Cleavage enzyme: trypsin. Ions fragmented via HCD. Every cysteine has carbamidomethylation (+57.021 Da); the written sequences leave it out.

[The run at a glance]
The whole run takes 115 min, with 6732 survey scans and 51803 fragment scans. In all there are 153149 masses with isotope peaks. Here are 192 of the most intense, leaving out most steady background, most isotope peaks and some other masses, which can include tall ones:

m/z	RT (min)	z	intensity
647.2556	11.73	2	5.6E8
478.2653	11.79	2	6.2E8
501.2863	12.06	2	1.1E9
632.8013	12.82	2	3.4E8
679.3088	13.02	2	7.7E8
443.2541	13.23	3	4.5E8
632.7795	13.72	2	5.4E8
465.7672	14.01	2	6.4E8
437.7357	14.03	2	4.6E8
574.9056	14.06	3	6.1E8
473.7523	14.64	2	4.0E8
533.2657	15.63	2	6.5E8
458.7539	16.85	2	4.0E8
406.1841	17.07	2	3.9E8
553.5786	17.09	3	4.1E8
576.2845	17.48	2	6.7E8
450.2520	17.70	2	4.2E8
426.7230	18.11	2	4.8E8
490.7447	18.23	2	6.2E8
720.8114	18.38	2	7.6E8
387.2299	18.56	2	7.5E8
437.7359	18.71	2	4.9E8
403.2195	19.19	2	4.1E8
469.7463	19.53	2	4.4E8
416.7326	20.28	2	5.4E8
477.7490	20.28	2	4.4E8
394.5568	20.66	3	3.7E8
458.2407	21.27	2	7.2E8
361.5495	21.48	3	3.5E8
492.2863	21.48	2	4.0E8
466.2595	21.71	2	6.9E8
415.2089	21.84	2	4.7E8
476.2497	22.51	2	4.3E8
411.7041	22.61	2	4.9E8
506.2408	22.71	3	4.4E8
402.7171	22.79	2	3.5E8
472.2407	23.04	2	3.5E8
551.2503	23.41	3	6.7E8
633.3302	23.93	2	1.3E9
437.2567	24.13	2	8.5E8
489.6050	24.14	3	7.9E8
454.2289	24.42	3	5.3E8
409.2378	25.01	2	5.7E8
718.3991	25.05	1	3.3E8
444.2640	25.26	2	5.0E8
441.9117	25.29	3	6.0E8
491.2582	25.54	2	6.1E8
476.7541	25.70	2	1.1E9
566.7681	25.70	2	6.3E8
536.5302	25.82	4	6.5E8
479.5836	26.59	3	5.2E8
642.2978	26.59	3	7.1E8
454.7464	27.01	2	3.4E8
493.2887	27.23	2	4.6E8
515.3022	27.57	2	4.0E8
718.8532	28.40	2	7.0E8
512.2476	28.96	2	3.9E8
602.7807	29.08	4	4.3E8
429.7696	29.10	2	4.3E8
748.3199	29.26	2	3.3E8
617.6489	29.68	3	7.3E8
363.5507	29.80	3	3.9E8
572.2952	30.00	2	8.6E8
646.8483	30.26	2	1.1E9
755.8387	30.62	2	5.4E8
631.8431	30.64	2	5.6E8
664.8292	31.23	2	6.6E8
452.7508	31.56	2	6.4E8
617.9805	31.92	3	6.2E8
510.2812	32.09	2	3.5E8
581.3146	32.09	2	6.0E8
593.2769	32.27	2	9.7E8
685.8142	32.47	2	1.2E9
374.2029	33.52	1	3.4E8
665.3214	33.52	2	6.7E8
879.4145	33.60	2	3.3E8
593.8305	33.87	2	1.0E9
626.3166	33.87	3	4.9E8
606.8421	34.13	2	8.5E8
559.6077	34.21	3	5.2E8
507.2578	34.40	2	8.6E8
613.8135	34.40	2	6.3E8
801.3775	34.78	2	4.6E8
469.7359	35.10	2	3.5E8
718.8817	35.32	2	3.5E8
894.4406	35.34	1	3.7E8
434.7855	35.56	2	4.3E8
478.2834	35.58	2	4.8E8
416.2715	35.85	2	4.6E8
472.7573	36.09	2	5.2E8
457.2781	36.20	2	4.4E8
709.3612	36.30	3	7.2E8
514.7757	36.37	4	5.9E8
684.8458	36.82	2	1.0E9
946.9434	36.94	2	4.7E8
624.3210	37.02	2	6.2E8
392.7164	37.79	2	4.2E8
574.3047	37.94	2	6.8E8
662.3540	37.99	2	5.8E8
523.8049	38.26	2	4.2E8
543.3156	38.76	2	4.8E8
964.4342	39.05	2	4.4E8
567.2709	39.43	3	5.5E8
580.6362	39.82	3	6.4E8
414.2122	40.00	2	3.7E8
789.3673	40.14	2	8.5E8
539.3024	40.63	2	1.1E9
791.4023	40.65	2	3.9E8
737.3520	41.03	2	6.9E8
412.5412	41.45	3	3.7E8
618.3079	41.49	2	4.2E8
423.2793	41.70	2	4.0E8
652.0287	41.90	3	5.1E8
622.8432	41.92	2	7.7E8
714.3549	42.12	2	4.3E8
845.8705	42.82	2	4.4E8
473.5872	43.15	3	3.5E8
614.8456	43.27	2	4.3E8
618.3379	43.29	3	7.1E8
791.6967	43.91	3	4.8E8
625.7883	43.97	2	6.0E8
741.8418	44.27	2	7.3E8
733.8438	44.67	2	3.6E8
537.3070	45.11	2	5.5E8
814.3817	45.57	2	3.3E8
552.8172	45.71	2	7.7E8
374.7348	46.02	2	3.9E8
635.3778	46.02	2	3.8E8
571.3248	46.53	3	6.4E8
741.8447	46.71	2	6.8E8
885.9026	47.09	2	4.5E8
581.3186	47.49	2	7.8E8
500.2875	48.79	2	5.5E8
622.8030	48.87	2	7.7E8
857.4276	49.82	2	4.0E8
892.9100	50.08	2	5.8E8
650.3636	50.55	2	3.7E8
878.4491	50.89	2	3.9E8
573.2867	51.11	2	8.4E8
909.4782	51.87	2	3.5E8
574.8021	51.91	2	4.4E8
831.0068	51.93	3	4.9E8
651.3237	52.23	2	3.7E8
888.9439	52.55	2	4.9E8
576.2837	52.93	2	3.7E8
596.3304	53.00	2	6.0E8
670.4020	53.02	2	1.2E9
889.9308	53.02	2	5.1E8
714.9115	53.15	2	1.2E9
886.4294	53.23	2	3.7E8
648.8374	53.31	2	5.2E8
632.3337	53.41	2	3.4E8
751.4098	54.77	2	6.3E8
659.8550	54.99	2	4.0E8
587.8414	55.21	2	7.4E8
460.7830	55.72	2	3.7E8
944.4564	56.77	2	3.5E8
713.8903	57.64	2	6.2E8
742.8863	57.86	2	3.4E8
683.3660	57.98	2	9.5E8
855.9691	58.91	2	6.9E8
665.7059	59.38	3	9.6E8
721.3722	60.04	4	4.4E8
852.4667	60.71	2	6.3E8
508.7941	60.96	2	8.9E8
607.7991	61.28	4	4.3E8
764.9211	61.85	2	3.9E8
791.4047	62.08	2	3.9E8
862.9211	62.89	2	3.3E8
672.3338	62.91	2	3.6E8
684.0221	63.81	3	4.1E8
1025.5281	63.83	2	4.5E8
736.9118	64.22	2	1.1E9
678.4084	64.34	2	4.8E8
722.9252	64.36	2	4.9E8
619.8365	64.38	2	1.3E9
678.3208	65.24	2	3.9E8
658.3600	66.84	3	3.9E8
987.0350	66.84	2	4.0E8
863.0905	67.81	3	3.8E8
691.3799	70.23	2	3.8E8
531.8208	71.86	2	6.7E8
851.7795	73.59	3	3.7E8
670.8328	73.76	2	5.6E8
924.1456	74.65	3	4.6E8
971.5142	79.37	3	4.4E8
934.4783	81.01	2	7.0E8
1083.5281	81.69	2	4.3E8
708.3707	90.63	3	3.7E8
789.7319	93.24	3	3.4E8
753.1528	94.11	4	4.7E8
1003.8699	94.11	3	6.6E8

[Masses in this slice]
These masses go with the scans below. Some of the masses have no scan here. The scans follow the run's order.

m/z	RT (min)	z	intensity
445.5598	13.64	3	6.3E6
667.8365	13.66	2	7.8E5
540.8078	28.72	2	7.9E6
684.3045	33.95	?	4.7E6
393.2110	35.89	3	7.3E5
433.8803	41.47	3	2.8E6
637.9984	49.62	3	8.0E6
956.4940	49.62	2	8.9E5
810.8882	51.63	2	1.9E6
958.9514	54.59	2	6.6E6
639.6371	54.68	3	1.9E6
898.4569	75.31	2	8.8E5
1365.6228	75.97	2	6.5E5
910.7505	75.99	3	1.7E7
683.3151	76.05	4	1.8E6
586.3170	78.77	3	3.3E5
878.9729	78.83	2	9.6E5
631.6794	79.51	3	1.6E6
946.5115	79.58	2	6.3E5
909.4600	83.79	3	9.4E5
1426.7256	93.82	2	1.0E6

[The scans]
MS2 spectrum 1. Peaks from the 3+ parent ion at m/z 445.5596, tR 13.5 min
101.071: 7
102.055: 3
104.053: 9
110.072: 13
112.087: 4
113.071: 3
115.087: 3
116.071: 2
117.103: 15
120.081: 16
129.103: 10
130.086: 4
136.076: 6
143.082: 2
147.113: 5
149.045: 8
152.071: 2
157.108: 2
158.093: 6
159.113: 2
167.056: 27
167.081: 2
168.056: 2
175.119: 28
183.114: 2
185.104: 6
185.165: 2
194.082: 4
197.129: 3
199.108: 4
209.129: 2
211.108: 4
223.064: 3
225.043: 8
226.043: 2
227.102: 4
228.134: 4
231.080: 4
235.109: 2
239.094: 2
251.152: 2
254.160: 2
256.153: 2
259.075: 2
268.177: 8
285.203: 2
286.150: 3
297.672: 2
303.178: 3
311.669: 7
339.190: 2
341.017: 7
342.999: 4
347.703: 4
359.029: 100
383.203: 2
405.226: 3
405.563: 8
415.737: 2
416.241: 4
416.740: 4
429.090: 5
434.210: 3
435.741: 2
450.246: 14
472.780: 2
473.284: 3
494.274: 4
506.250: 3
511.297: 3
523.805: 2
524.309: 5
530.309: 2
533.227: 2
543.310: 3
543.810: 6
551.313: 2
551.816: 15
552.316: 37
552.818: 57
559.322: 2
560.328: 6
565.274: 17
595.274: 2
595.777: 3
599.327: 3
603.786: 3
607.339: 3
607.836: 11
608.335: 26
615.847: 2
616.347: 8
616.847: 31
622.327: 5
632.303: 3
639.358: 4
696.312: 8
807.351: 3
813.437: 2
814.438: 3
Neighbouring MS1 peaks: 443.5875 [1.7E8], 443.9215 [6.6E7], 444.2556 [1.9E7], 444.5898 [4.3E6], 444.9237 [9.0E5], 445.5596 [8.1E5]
Assignment: KRPEQMDFQR, probability 99%
Annotated peaks: imm. Q 101.07, imm. E 102.06, imm. M 104.05, imm. R-NH3 112.09, imm. F 120.08, y1-H2O 157.11, y1-NH3 158.09, y1 175.12, b4^2 256.15, b2-NH3 268.18, b2 285.20, y2-NH3 286.15, y2 303.18, b5-NH3^2 311.67, internal-RPE 383.20, b7-H2O^2 434.21, y3 450.25, b4-NH3 494.27, b4 511.30, y4 565.27, y9-NH3^2 595.27, y9^2 603.79, b5-NH3 622.33, b5 639.36, y5 696.31, y6-NH3 807.35

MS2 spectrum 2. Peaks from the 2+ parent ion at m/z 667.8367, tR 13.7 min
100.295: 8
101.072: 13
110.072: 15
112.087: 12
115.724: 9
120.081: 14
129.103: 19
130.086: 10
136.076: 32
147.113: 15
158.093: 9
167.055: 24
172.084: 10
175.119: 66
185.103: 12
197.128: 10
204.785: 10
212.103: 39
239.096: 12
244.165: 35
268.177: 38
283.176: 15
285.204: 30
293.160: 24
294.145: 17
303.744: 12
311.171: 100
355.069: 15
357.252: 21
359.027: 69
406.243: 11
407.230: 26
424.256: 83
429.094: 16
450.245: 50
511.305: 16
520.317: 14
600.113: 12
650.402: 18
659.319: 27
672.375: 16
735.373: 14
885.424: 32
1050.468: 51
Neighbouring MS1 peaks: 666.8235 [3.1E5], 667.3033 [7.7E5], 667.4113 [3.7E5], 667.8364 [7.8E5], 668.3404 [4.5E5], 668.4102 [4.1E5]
The same neutral mass as scan 1, in a different charge state and at about the same time. The peaks in common include that scan's b2, b4, y1 and y3.
Assignment: KRPEQMDFQR, probability 90%
Annotated peaks: imm. Q 101.07, imm. R-NH3 112.09, imm. F 120.08, y1-NH3 158.09, y1 175.12, b2-NH3 268.18, b2 285.20, y3 450.25, b4 511.31, precursor-NH3^2 659.32, b7 885.42, y8 1050.47

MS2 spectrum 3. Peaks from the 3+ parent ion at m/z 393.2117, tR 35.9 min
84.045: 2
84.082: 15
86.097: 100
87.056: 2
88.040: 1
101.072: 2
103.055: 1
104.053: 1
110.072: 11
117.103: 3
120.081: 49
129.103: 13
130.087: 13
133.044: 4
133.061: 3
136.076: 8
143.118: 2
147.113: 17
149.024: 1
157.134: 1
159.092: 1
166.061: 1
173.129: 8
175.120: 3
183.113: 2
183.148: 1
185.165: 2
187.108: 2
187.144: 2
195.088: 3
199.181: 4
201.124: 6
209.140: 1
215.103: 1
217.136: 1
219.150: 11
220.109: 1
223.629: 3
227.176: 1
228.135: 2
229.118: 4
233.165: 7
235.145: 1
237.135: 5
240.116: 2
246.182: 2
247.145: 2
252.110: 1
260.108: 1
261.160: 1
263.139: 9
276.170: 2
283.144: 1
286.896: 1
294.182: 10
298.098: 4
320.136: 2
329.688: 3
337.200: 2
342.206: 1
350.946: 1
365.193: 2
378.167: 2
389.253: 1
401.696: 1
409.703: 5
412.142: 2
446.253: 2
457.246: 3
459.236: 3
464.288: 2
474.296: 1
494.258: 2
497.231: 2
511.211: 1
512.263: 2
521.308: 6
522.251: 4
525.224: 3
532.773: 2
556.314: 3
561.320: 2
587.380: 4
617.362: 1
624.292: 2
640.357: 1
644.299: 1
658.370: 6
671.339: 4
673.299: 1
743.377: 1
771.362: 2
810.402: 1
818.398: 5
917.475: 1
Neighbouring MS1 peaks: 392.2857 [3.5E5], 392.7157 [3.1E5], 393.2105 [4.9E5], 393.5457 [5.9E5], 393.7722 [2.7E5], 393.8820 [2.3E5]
Assignment: IFVCHGGLFK, probability 99%
Annotated peaks: imm. K-NH3 84.08, imm. L/I 86.10, imm. H 110.07, imm. F 120.08, y1-H2O 129.10, y1-NH3 130.09, imm. C(cam) 133.04, y1 147.11, internal-HG 195.09, internal-FV-CO 219.15, internal-GGL 228.14, a2 233.17, internal-FV 247.15, internal-HGG 252.11, internal-VC 260.11, b2 261.16, y2-H2O 276.17, y2 294.18, internal-CH 298.10, y6^2 329.69, internal-HGGL 365.19, y3-H2O 389.25, y7^2 409.70, internal-CHGG 412.14, y8^2 459.24, y4 464.29, y5 521.31, y9^2 532.77, y6 658.37, b7 771.36, y7 818.40, y8 917.48

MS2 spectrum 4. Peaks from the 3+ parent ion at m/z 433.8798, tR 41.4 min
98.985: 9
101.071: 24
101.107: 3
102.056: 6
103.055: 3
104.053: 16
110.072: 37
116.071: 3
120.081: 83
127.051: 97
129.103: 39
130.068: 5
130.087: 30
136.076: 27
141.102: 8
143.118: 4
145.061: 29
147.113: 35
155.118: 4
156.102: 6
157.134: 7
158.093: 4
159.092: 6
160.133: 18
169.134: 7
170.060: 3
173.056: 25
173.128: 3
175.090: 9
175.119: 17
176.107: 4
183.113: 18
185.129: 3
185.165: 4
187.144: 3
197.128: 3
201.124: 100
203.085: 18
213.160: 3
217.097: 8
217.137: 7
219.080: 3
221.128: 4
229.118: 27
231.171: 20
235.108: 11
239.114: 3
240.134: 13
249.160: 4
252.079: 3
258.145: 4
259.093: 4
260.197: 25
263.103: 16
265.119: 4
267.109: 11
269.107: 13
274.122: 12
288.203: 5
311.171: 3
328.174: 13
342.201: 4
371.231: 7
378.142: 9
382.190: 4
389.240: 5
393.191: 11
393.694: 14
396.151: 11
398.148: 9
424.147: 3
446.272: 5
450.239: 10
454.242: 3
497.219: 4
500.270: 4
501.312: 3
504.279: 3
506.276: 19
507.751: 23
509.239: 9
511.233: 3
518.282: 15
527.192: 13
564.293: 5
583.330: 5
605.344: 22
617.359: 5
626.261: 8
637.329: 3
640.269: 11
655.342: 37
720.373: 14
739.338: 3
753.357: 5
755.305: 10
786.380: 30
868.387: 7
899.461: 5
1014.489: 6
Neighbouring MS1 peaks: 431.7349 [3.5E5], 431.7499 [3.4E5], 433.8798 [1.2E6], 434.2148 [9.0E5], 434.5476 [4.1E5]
Assignment: GDLDIMHEELK, probability 99%
Annotated peaks: imm. K 101.11, imm. E 102.06, imm. M 104.05, imm. H 110.07, y1-H2O 129.10, y1-NH3 130.09, a2 145.06, y1 147.11, b2 173.06, a3 258.15, y2 260.20, y5^2 328.17, internal-LDI 342.20, y3-H2O 371.23, internal-HEE-H2O 378.14, internal-IMH 382.19, y3 389.24, y6^2 393.69, internal-HEE 396.15, internal-MHE 398.15, y7^2 450.24, internal-DIMH 497.22, y4-H2O 500.27, y8^2 507.75, internal-HEEL 509.24, internal-IMHE 511.23, y4 518.28, internal-MHEE 527.19, y9^2 564.29, y5-H2O 637.33, y5 655.34, y6 786.38, y7 899.46, y8 1014.49
Likely interfering peptide: FDVISMR (2+, m/z 434.22): y1 175.12, b2 263.10, y3 393.19, y4 506.28, y5 605.34, y6 720.37

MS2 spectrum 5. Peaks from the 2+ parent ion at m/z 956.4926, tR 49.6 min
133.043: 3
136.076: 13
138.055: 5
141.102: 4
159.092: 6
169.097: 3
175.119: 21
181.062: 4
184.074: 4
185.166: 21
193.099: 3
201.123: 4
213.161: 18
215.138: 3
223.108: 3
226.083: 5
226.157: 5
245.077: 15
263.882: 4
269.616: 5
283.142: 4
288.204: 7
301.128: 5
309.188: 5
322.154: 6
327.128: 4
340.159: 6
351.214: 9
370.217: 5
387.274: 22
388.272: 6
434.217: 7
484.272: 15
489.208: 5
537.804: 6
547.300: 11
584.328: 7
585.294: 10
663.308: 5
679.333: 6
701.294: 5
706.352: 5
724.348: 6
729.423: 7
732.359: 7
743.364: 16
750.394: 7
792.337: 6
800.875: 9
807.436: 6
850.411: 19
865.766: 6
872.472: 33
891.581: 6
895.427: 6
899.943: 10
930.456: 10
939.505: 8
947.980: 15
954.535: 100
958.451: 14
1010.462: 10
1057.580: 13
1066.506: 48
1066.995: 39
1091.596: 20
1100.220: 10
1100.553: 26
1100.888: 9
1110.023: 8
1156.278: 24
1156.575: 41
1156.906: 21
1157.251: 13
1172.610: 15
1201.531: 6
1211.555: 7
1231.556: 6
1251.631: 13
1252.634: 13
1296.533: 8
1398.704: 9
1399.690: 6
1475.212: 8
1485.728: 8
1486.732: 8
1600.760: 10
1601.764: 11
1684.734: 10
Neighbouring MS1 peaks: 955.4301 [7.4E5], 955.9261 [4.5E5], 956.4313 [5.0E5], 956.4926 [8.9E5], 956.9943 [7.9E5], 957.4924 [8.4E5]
Assignment: IVVDSFCHPQNLDVIR, probability 99%
Annotated peaks: imm. C(cam) 133.04, y1 175.12, a2 185.17, b2 213.16, y2 288.20, internal-PQN 340.16, y3 387.27, y6 729.42, y12^2 743.36, y13^2 800.88, y14^2 850.41, y15^2 899.94, a8 930.46, precursor-NH3^2 947.98, y8 954.54, b8 958.45, y9 1091.60, y10 1251.63, y10+i 1252.63, y11 1398.70, y12 1485.73, y12+i 1486.73, y13 1600.76, y13+i 1601.76

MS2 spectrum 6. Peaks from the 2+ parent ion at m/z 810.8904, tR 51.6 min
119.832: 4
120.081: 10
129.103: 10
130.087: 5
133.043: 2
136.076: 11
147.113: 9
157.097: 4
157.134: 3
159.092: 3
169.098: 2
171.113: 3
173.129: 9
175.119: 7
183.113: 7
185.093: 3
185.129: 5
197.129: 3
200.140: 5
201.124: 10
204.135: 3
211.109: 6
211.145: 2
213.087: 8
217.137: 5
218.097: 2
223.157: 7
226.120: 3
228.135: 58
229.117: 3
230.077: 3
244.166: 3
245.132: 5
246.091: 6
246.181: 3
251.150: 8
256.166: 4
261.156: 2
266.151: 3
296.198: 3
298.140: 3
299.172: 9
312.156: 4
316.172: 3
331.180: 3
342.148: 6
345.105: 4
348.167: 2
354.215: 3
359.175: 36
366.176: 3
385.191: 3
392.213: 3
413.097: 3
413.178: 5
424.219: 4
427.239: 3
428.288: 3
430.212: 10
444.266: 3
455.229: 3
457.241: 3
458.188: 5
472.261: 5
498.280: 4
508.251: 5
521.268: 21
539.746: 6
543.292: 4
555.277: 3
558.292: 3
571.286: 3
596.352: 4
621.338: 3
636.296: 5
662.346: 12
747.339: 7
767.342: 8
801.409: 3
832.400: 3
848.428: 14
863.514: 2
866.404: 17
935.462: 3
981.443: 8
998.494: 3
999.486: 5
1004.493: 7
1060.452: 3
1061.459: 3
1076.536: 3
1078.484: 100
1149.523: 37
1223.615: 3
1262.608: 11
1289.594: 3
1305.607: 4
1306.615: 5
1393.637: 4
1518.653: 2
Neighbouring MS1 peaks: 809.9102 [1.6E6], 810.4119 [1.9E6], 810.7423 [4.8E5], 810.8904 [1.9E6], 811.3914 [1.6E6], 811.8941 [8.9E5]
Assignment: LNMLAPDVMDSATSR, probability 99%
Annotated peaks: internal-LA-CO 157.13, internal-AP 169.10, y1 175.12, internal-PD-CO 185.09, internal-LA 185.13, a2 200.14, b2-NH3 211.11, internal-PD 213.09, internal-ML-CO 217.14, internal-NM-CO 218.10, b2 228.14, internal-ML 245.13, internal-NM 246.09, internal-PDV 312.16, internal-MLA 316.17, a3 331.18, b3-NH3 342.15, b3 359.18, internal-NMLA 430.21, a4 444.27, b4-NH3 455.23, b4 472.26, y5 521.27, y10^2 539.75, b5 543.29, y6 636.30, y7 767.34, y8 866.40, y10-NH3 1061.46, y10 1078.48, y11 1149.52, y12 1262.61, y13 1393.64
Likely interfering peptide: LSIDNDIWSTNNVK (2+, m/z 809.91): y1 147.11, b2 201.12, y2 246.18, y6 662.35, y7 848.43, y9 1076.54, y11 1305.61

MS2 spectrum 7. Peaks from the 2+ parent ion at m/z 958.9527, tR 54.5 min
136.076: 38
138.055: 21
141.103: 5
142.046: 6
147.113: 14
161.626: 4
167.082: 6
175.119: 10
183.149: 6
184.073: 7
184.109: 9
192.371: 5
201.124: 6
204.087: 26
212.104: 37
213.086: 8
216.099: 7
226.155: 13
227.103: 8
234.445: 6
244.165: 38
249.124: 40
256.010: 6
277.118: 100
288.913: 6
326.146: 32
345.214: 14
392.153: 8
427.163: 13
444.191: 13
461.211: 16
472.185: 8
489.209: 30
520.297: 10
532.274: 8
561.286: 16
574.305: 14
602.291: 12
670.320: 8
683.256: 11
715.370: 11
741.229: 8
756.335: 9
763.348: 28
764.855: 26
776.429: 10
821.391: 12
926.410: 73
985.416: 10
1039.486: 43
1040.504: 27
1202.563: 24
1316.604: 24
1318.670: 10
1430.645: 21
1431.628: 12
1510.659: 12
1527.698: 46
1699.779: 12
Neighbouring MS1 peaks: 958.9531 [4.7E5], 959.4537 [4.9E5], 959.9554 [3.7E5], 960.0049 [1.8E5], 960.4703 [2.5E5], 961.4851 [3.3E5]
Assignment: FELPNNYIYSDTDTPK, probability 99%
Annotated peaks: imm. Y 136.08, y1 147.11, internal-PN-CO 184.11, internal-PN 212.10, y2-H2O 226.16, y2 244.17, a2 249.12, b2 277.12, internal-PNN 326.15, y3 345.21, internal-PNNY 489.21, y5 561.29, internal-PNNYI 602.29, y7 763.35, y8 926.41, y9 1039.49, y10 1202.56, y11 1316.60, y12 1430.65, y13-NH3 1510.66, y13 1527.70

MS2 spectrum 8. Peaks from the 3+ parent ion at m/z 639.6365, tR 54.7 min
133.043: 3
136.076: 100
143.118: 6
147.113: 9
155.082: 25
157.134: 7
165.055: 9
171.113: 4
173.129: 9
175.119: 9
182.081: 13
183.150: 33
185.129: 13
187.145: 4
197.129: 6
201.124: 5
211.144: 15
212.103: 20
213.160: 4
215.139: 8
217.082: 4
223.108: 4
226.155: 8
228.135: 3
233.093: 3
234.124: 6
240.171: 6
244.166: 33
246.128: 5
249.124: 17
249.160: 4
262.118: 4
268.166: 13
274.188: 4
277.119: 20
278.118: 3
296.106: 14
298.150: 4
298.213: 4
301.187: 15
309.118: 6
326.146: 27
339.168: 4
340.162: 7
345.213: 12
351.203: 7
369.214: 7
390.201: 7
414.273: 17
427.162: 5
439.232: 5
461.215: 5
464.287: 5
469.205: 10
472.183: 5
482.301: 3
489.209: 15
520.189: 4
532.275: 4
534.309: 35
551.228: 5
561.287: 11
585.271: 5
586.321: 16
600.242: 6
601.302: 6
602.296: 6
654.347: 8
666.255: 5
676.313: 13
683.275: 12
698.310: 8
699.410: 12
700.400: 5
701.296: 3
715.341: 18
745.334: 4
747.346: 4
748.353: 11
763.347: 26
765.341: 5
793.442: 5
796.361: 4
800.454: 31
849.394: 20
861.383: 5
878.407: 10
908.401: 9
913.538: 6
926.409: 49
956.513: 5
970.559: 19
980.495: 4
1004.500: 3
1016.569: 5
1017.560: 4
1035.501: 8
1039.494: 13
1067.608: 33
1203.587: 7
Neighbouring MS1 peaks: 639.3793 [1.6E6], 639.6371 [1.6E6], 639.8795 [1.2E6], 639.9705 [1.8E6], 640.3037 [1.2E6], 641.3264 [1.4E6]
Same neutral mass as scan 7, in a different charge state and at about the same time. Recurring here: that scan's b2, y1, y2, y3, y5, y7, y8 and y9.
Assignment: FELPNNYIYSDTDTPK, probability 99%
Annotated peaks: imm. Y 136.08, y1 147.11, y2-H2O 226.16, y2 244.17, a2 249.12, b2 277.12, internal-PNN 326.15, y3 345.21, b3 390.20, internal-LPNN 439.23, internal-PNNY 489.21, y5 561.29, b5 601.30, internal-PNNYI 602.30, y6 676.31, b6-NH3 698.31, b6 715.34, y7-H2O 745.33, y7 763.35, b7-NH3 861.38, b7 878.41, y8-H2O 908.40, y8 926.41, y9 1039.49

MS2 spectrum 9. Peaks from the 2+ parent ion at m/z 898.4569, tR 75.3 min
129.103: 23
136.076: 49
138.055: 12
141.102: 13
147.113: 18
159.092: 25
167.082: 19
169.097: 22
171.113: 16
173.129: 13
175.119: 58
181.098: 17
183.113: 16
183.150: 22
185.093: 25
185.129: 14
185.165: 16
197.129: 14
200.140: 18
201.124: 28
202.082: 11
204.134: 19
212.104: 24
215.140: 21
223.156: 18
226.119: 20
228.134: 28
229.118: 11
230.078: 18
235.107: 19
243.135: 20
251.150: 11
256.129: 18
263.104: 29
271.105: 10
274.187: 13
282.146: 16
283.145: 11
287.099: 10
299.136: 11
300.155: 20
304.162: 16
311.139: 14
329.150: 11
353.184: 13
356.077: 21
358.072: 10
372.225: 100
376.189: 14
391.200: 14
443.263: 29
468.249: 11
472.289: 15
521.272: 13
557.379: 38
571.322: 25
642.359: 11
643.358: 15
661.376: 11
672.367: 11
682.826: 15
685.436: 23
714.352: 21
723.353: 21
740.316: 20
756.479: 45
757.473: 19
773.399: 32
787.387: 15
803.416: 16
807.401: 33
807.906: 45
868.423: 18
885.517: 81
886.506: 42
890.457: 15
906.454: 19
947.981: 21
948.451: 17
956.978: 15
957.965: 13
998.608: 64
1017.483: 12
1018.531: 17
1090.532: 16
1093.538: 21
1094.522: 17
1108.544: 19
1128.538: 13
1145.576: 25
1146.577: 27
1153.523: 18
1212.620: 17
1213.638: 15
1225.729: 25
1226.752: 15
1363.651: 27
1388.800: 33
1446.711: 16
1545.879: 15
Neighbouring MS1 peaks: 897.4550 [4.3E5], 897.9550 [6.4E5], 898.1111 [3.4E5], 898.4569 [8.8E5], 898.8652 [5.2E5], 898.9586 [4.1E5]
Assignment: FDLSSVQMIMAGAAPAGK picked at isotope +2, probability 99%
Annotated peaks: y1-H2O 129.10, y1 147.11, y2 204.13, a2 235.11, b2 263.10, y4 372.23, b3 376.19, y5 443.26, y7 571.32, y8 642.36, y8+i 643.36, y9 773.40, y12 1145.58, y12+i 1146.58

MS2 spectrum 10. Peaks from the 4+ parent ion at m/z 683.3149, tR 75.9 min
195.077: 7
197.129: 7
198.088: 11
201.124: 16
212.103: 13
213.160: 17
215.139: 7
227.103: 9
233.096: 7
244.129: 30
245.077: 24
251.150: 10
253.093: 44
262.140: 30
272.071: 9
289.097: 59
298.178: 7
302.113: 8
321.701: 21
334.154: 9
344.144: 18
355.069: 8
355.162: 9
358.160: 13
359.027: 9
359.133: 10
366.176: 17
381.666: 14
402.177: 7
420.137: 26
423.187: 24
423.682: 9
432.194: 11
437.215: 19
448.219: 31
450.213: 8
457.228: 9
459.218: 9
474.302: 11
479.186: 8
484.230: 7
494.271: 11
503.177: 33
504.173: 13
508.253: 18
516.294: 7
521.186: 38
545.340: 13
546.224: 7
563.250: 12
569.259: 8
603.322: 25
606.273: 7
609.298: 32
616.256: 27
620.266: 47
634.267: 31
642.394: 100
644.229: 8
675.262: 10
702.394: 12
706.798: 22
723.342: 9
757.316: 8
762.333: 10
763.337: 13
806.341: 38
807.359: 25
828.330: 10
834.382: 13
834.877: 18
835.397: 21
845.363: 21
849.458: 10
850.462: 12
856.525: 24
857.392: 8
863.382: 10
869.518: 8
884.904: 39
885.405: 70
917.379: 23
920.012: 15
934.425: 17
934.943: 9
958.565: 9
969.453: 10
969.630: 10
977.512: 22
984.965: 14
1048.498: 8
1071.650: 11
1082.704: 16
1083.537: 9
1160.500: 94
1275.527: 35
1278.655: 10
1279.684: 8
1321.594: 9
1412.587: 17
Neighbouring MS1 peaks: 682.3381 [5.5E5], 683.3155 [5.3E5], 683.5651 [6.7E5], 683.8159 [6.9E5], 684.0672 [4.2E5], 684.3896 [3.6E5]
Assignment: CQMTLQTVTAALHDPEQWGDWDK, probability 99%
Annotated peaks: internal-TL-H2O 197.13, internal-TV 201.12, internal-TL 215.14, internal-PE 227.10, internal-MT 233.10, y2-H2O 244.13, internal-LH 251.15, internal-HD 253.09, y2 262.14, b2-NH3 272.07, b2 289.10, internal-DW 302.11, internal-PEQ 355.16, internal-WGD 359.13, internal-LHD 366.18, b3 420.14, internal-ALHD 437.22, y3 448.22, internal-HDPE 479.19, b4-H2O 503.18, b4 521.19, y4-NH3 546.22, y4 563.25, a5 606.27, b5-H2O 616.26, y5 620.27, b5 634.27, y11^2 706.80, b6 762.33, y12^2 763.34, y6 806.34, b7-H2O 845.36, y22^3 857.39, b7 863.38, y15^2 884.90, y15^2+i 885.41, y7-NH3 917.38, y16^2 934.43, y17^2 984.97, y9 1160.50, y10 1275.53, y11 1412.59

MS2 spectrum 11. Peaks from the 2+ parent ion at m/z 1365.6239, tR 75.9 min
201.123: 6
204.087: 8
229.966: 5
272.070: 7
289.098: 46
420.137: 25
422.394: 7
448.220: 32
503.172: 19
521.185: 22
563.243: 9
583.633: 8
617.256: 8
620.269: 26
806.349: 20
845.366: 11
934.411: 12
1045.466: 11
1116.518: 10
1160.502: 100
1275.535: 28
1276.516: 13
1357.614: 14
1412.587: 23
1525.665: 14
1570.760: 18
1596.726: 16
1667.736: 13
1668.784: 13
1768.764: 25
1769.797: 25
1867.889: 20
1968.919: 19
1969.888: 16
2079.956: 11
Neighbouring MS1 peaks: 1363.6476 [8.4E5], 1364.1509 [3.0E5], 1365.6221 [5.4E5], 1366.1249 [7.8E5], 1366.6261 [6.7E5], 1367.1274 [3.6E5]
Same neutral mass as scan 10, in a different charge state and at about the same time. Recurring here: that scan's b4, y3, y4, y5, y6, y9, y10 and y11.
Assignment: CQMTLQTVTAALHDPEQWGDWDK, probability 99%
Annotated peaks: internal-TV 201.12, b2-NH3 272.07, b2 289.10, b3 420.14, y3 448.22, b4-H2O 503.17, b4 521.19, y4 563.24, y5 620.27, y6 806.35, b7-H2O 845.37, y7 934.41, b9-H2O 1045.47, b10-H2O 1116.52, y9 1160.50, y10 1275.54, y11 1412.59, y12 1525.67, b14 1570.76, y13 1596.73, y14 1667.74, y15 1768.76, y16 1867.89, y17 1968.92, y18-NH3 2079.96

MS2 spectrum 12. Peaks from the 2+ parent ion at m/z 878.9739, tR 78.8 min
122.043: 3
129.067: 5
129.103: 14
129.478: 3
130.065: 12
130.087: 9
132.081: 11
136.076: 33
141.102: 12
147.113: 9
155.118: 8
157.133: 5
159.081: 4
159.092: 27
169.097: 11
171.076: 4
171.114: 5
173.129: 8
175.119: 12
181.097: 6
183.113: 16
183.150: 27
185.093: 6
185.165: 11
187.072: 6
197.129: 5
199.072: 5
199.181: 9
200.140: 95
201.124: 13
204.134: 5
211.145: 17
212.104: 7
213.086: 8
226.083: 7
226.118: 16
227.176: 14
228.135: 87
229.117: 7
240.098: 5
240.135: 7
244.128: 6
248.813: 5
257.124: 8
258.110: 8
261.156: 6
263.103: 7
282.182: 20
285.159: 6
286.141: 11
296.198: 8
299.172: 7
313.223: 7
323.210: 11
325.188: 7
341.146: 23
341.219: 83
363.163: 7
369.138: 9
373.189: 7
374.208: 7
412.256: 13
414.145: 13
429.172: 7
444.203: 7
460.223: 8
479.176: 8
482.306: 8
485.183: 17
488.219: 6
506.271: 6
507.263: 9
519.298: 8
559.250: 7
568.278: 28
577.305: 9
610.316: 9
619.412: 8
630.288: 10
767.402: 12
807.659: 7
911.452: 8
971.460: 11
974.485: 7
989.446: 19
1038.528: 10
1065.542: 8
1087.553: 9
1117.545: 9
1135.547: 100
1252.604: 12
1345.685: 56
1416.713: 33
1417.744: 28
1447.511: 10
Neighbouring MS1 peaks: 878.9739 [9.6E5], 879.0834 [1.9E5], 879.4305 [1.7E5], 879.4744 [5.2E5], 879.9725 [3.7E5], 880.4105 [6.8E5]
Assignment: NLIAPIPQDFAAMLDK, probability 90%
Annotated peaks: y1-H2O 129.10, y1-NH3 130.09, internal-AP-CO 141.10, y1 147.11, internal-AP 169.10, internal-PI-CO 183.15, internal-LI-CO 199.18, a2 200.14, internal-LD-CO 201.12, internal-PI 211.15, internal-PQ 226.12, internal-LI 227.18, b2 228.14, internal-LD 229.12, y2-H2O 244.13, internal-DF 263.10, internal-IAP 282.18, a3 313.22, b3-H2O 323.21, internal-PQD 341.15, b3 341.22, b4 412.26, internal-PQDF 488.22, y4 506.27, internal-PQDFA 559.25, y10^2 568.28, y5 577.31, internal-PQDFAA 630.29, y10-H2O 1117.55, y10 1135.55, y12 1345.69, y13 1416.71

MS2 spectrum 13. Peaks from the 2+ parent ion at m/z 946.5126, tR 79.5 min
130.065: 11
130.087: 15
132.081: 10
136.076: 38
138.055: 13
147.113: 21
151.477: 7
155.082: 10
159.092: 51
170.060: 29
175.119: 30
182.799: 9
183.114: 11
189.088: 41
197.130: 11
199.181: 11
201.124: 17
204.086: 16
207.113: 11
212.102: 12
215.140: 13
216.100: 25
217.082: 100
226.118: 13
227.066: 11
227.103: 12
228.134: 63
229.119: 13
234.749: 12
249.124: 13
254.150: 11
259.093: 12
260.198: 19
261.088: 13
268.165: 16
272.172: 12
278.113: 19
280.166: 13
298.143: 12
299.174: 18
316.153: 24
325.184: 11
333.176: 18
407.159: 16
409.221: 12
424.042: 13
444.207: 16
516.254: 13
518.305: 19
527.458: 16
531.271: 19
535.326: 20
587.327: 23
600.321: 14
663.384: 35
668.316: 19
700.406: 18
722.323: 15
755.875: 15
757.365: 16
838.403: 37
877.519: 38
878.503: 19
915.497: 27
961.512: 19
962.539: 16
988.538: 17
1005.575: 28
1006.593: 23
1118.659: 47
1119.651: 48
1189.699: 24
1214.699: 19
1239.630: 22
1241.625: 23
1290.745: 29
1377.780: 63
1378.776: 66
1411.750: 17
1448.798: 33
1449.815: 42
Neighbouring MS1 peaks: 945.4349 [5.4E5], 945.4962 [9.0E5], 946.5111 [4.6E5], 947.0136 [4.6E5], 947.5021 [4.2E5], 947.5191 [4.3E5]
Assignment: SEVQASTALQTIQQFLK, probability 99%
Annotated peaks: y1-NH3 130.09, y1 147.11, a2 189.09, b2 217.08, y2 260.20, b3-H2O 298.14, internal-VQA 299.17, b3 316.15, b4 444.21, y4 535.33, y5 663.38, y7 877.52, y8-NH3 988.54, y8 1005.58, y9 1118.66, y10 1189.70, y11 1290.75, y12 1377.78, y12+i 1378.78

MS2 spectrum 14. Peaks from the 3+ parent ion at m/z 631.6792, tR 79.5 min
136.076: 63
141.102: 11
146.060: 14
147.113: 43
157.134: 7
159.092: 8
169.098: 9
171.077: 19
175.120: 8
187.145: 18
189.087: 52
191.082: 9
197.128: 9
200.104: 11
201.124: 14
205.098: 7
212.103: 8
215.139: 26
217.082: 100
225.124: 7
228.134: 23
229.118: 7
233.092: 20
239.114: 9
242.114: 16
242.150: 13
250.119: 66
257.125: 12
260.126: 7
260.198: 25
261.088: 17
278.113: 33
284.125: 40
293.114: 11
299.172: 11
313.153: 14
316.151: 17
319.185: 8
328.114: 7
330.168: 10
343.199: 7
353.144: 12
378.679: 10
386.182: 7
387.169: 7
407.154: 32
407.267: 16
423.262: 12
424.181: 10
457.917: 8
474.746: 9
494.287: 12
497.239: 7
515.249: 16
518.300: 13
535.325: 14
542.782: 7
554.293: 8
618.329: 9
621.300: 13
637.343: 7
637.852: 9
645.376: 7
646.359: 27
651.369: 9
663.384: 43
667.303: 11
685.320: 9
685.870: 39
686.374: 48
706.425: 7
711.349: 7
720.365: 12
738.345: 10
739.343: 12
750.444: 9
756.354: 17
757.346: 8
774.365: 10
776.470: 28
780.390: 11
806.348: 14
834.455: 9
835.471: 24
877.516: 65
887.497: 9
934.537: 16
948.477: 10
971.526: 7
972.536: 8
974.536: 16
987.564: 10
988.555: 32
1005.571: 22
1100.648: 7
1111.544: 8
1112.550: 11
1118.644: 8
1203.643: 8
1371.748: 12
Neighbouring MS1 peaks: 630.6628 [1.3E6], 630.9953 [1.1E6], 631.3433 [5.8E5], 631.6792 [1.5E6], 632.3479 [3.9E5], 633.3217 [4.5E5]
Assignment: SEVQASTALQTIQQFLK picked at isotope +1, probability 99%
Annotated peaks: y1 147.11, a2 189.09, b2 217.08, internal-AST-H2O 242.11, internal-AST 260.13, y2 260.20, internal-VQA 299.17, b3 316.15, internal-LQT 343.20, y3 407.27, y8-H2O^2 494.29, b5-H2O 497.24, b5 515.25, y4-NH3 518.30, y4 535.33, y5-NH3 646.36, y5 663.38, b7-H2O 685.32, b8-H2O 756.35, b8 774.37, y6 776.47, y7 877.52, y8-H2O 987.56, y8-NH3 988.56, y8 1005.57, y9-H2O 1100.65

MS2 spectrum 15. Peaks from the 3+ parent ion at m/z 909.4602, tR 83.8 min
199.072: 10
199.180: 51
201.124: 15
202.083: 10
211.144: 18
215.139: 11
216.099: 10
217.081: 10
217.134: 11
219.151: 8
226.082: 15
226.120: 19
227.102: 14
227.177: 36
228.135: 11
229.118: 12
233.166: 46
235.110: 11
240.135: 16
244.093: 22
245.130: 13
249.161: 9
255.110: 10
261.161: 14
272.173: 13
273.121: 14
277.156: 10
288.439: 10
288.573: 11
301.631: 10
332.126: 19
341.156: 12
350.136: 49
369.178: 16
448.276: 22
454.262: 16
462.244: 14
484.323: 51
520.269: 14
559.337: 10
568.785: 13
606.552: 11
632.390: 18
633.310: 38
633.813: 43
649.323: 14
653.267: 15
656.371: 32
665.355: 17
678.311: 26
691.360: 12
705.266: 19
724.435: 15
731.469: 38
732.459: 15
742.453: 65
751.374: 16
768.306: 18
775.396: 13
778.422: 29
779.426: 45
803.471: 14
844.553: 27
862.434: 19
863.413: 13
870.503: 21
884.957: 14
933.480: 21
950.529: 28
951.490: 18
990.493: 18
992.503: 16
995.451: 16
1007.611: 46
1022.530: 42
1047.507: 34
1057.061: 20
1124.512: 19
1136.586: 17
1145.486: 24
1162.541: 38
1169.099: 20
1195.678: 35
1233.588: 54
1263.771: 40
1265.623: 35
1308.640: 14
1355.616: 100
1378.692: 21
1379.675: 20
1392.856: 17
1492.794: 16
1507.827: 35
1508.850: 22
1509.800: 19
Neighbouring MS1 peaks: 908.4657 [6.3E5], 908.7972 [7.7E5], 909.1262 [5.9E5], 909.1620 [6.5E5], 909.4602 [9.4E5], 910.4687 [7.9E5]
Assignment: SALEHVNSLANELIADGGANVEELMK picked at isotope +2, probability 98%
Annotated peaks: b11^2 568.79, b12^2 633.31, b12^2+i 633.81, y5 649.32, b7 751.37, y7 862.43, y8 933.48, b9 951.49, y9 990.49, b10 1022.53, y10 1047.51, b11 1136.59, y11 1162.54, y12 1233.59, b12 1265.62, b13 1378.69

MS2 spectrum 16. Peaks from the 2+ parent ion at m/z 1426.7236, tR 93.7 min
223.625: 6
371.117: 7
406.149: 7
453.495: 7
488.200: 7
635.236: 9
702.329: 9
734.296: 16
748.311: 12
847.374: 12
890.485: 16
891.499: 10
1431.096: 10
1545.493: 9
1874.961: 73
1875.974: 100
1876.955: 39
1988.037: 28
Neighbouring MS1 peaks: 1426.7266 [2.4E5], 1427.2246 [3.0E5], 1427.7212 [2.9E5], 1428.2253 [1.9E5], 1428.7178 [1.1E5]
Assignment: VDTGDYTILPTSELNTLEGTLTELEK, probability 60%
Annotated peaks: b5 488.20, b7-H2O 734.30, b8-H2O 847.37, y8 890.49, y17 1874.96, y17+i 1875.97, y18 1988.04

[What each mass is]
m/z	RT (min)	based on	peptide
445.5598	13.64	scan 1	KRPEQMDFQR
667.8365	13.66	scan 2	KRPEQMDFQR
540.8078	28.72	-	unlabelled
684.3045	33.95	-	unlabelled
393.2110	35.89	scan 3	IFVCHGGLFK
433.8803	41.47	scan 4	GDLDIMHEELK
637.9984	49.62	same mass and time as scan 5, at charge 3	IVVDSFCHPQNLDVIR
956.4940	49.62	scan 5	IVVDSFCHPQNLDVIR
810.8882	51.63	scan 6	LNMLAPDVMDSATSR
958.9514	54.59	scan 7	FELPNNYIYSDTDTPK
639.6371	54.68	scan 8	FELPNNYIYSDTDTPK
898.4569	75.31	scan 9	FDLSSVQMIMAGAAPAGK picked at isotope +2
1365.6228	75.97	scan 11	CQMTLQTVTAALHDPEQWGDWDK
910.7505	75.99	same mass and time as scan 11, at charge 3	CQMTLQTVTAALHDPEQWGDWDK
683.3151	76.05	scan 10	CQMTLQTVTAALHDPEQWGDWDK
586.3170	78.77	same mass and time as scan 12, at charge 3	NLIAPIPQDFAAMLDK
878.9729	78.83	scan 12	NLIAPIPQDFAAMLDK
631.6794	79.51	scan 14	SEVQASTALQTIQQFLK picked at isotope +1
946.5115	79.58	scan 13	SEVQASTALQTIQQFLK
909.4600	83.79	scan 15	SALEHVNSLANELIADGGANVEELMK picked at isotope +2
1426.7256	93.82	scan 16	VDTGDYTILPTSELNTLEGTLTELEK (uncertain)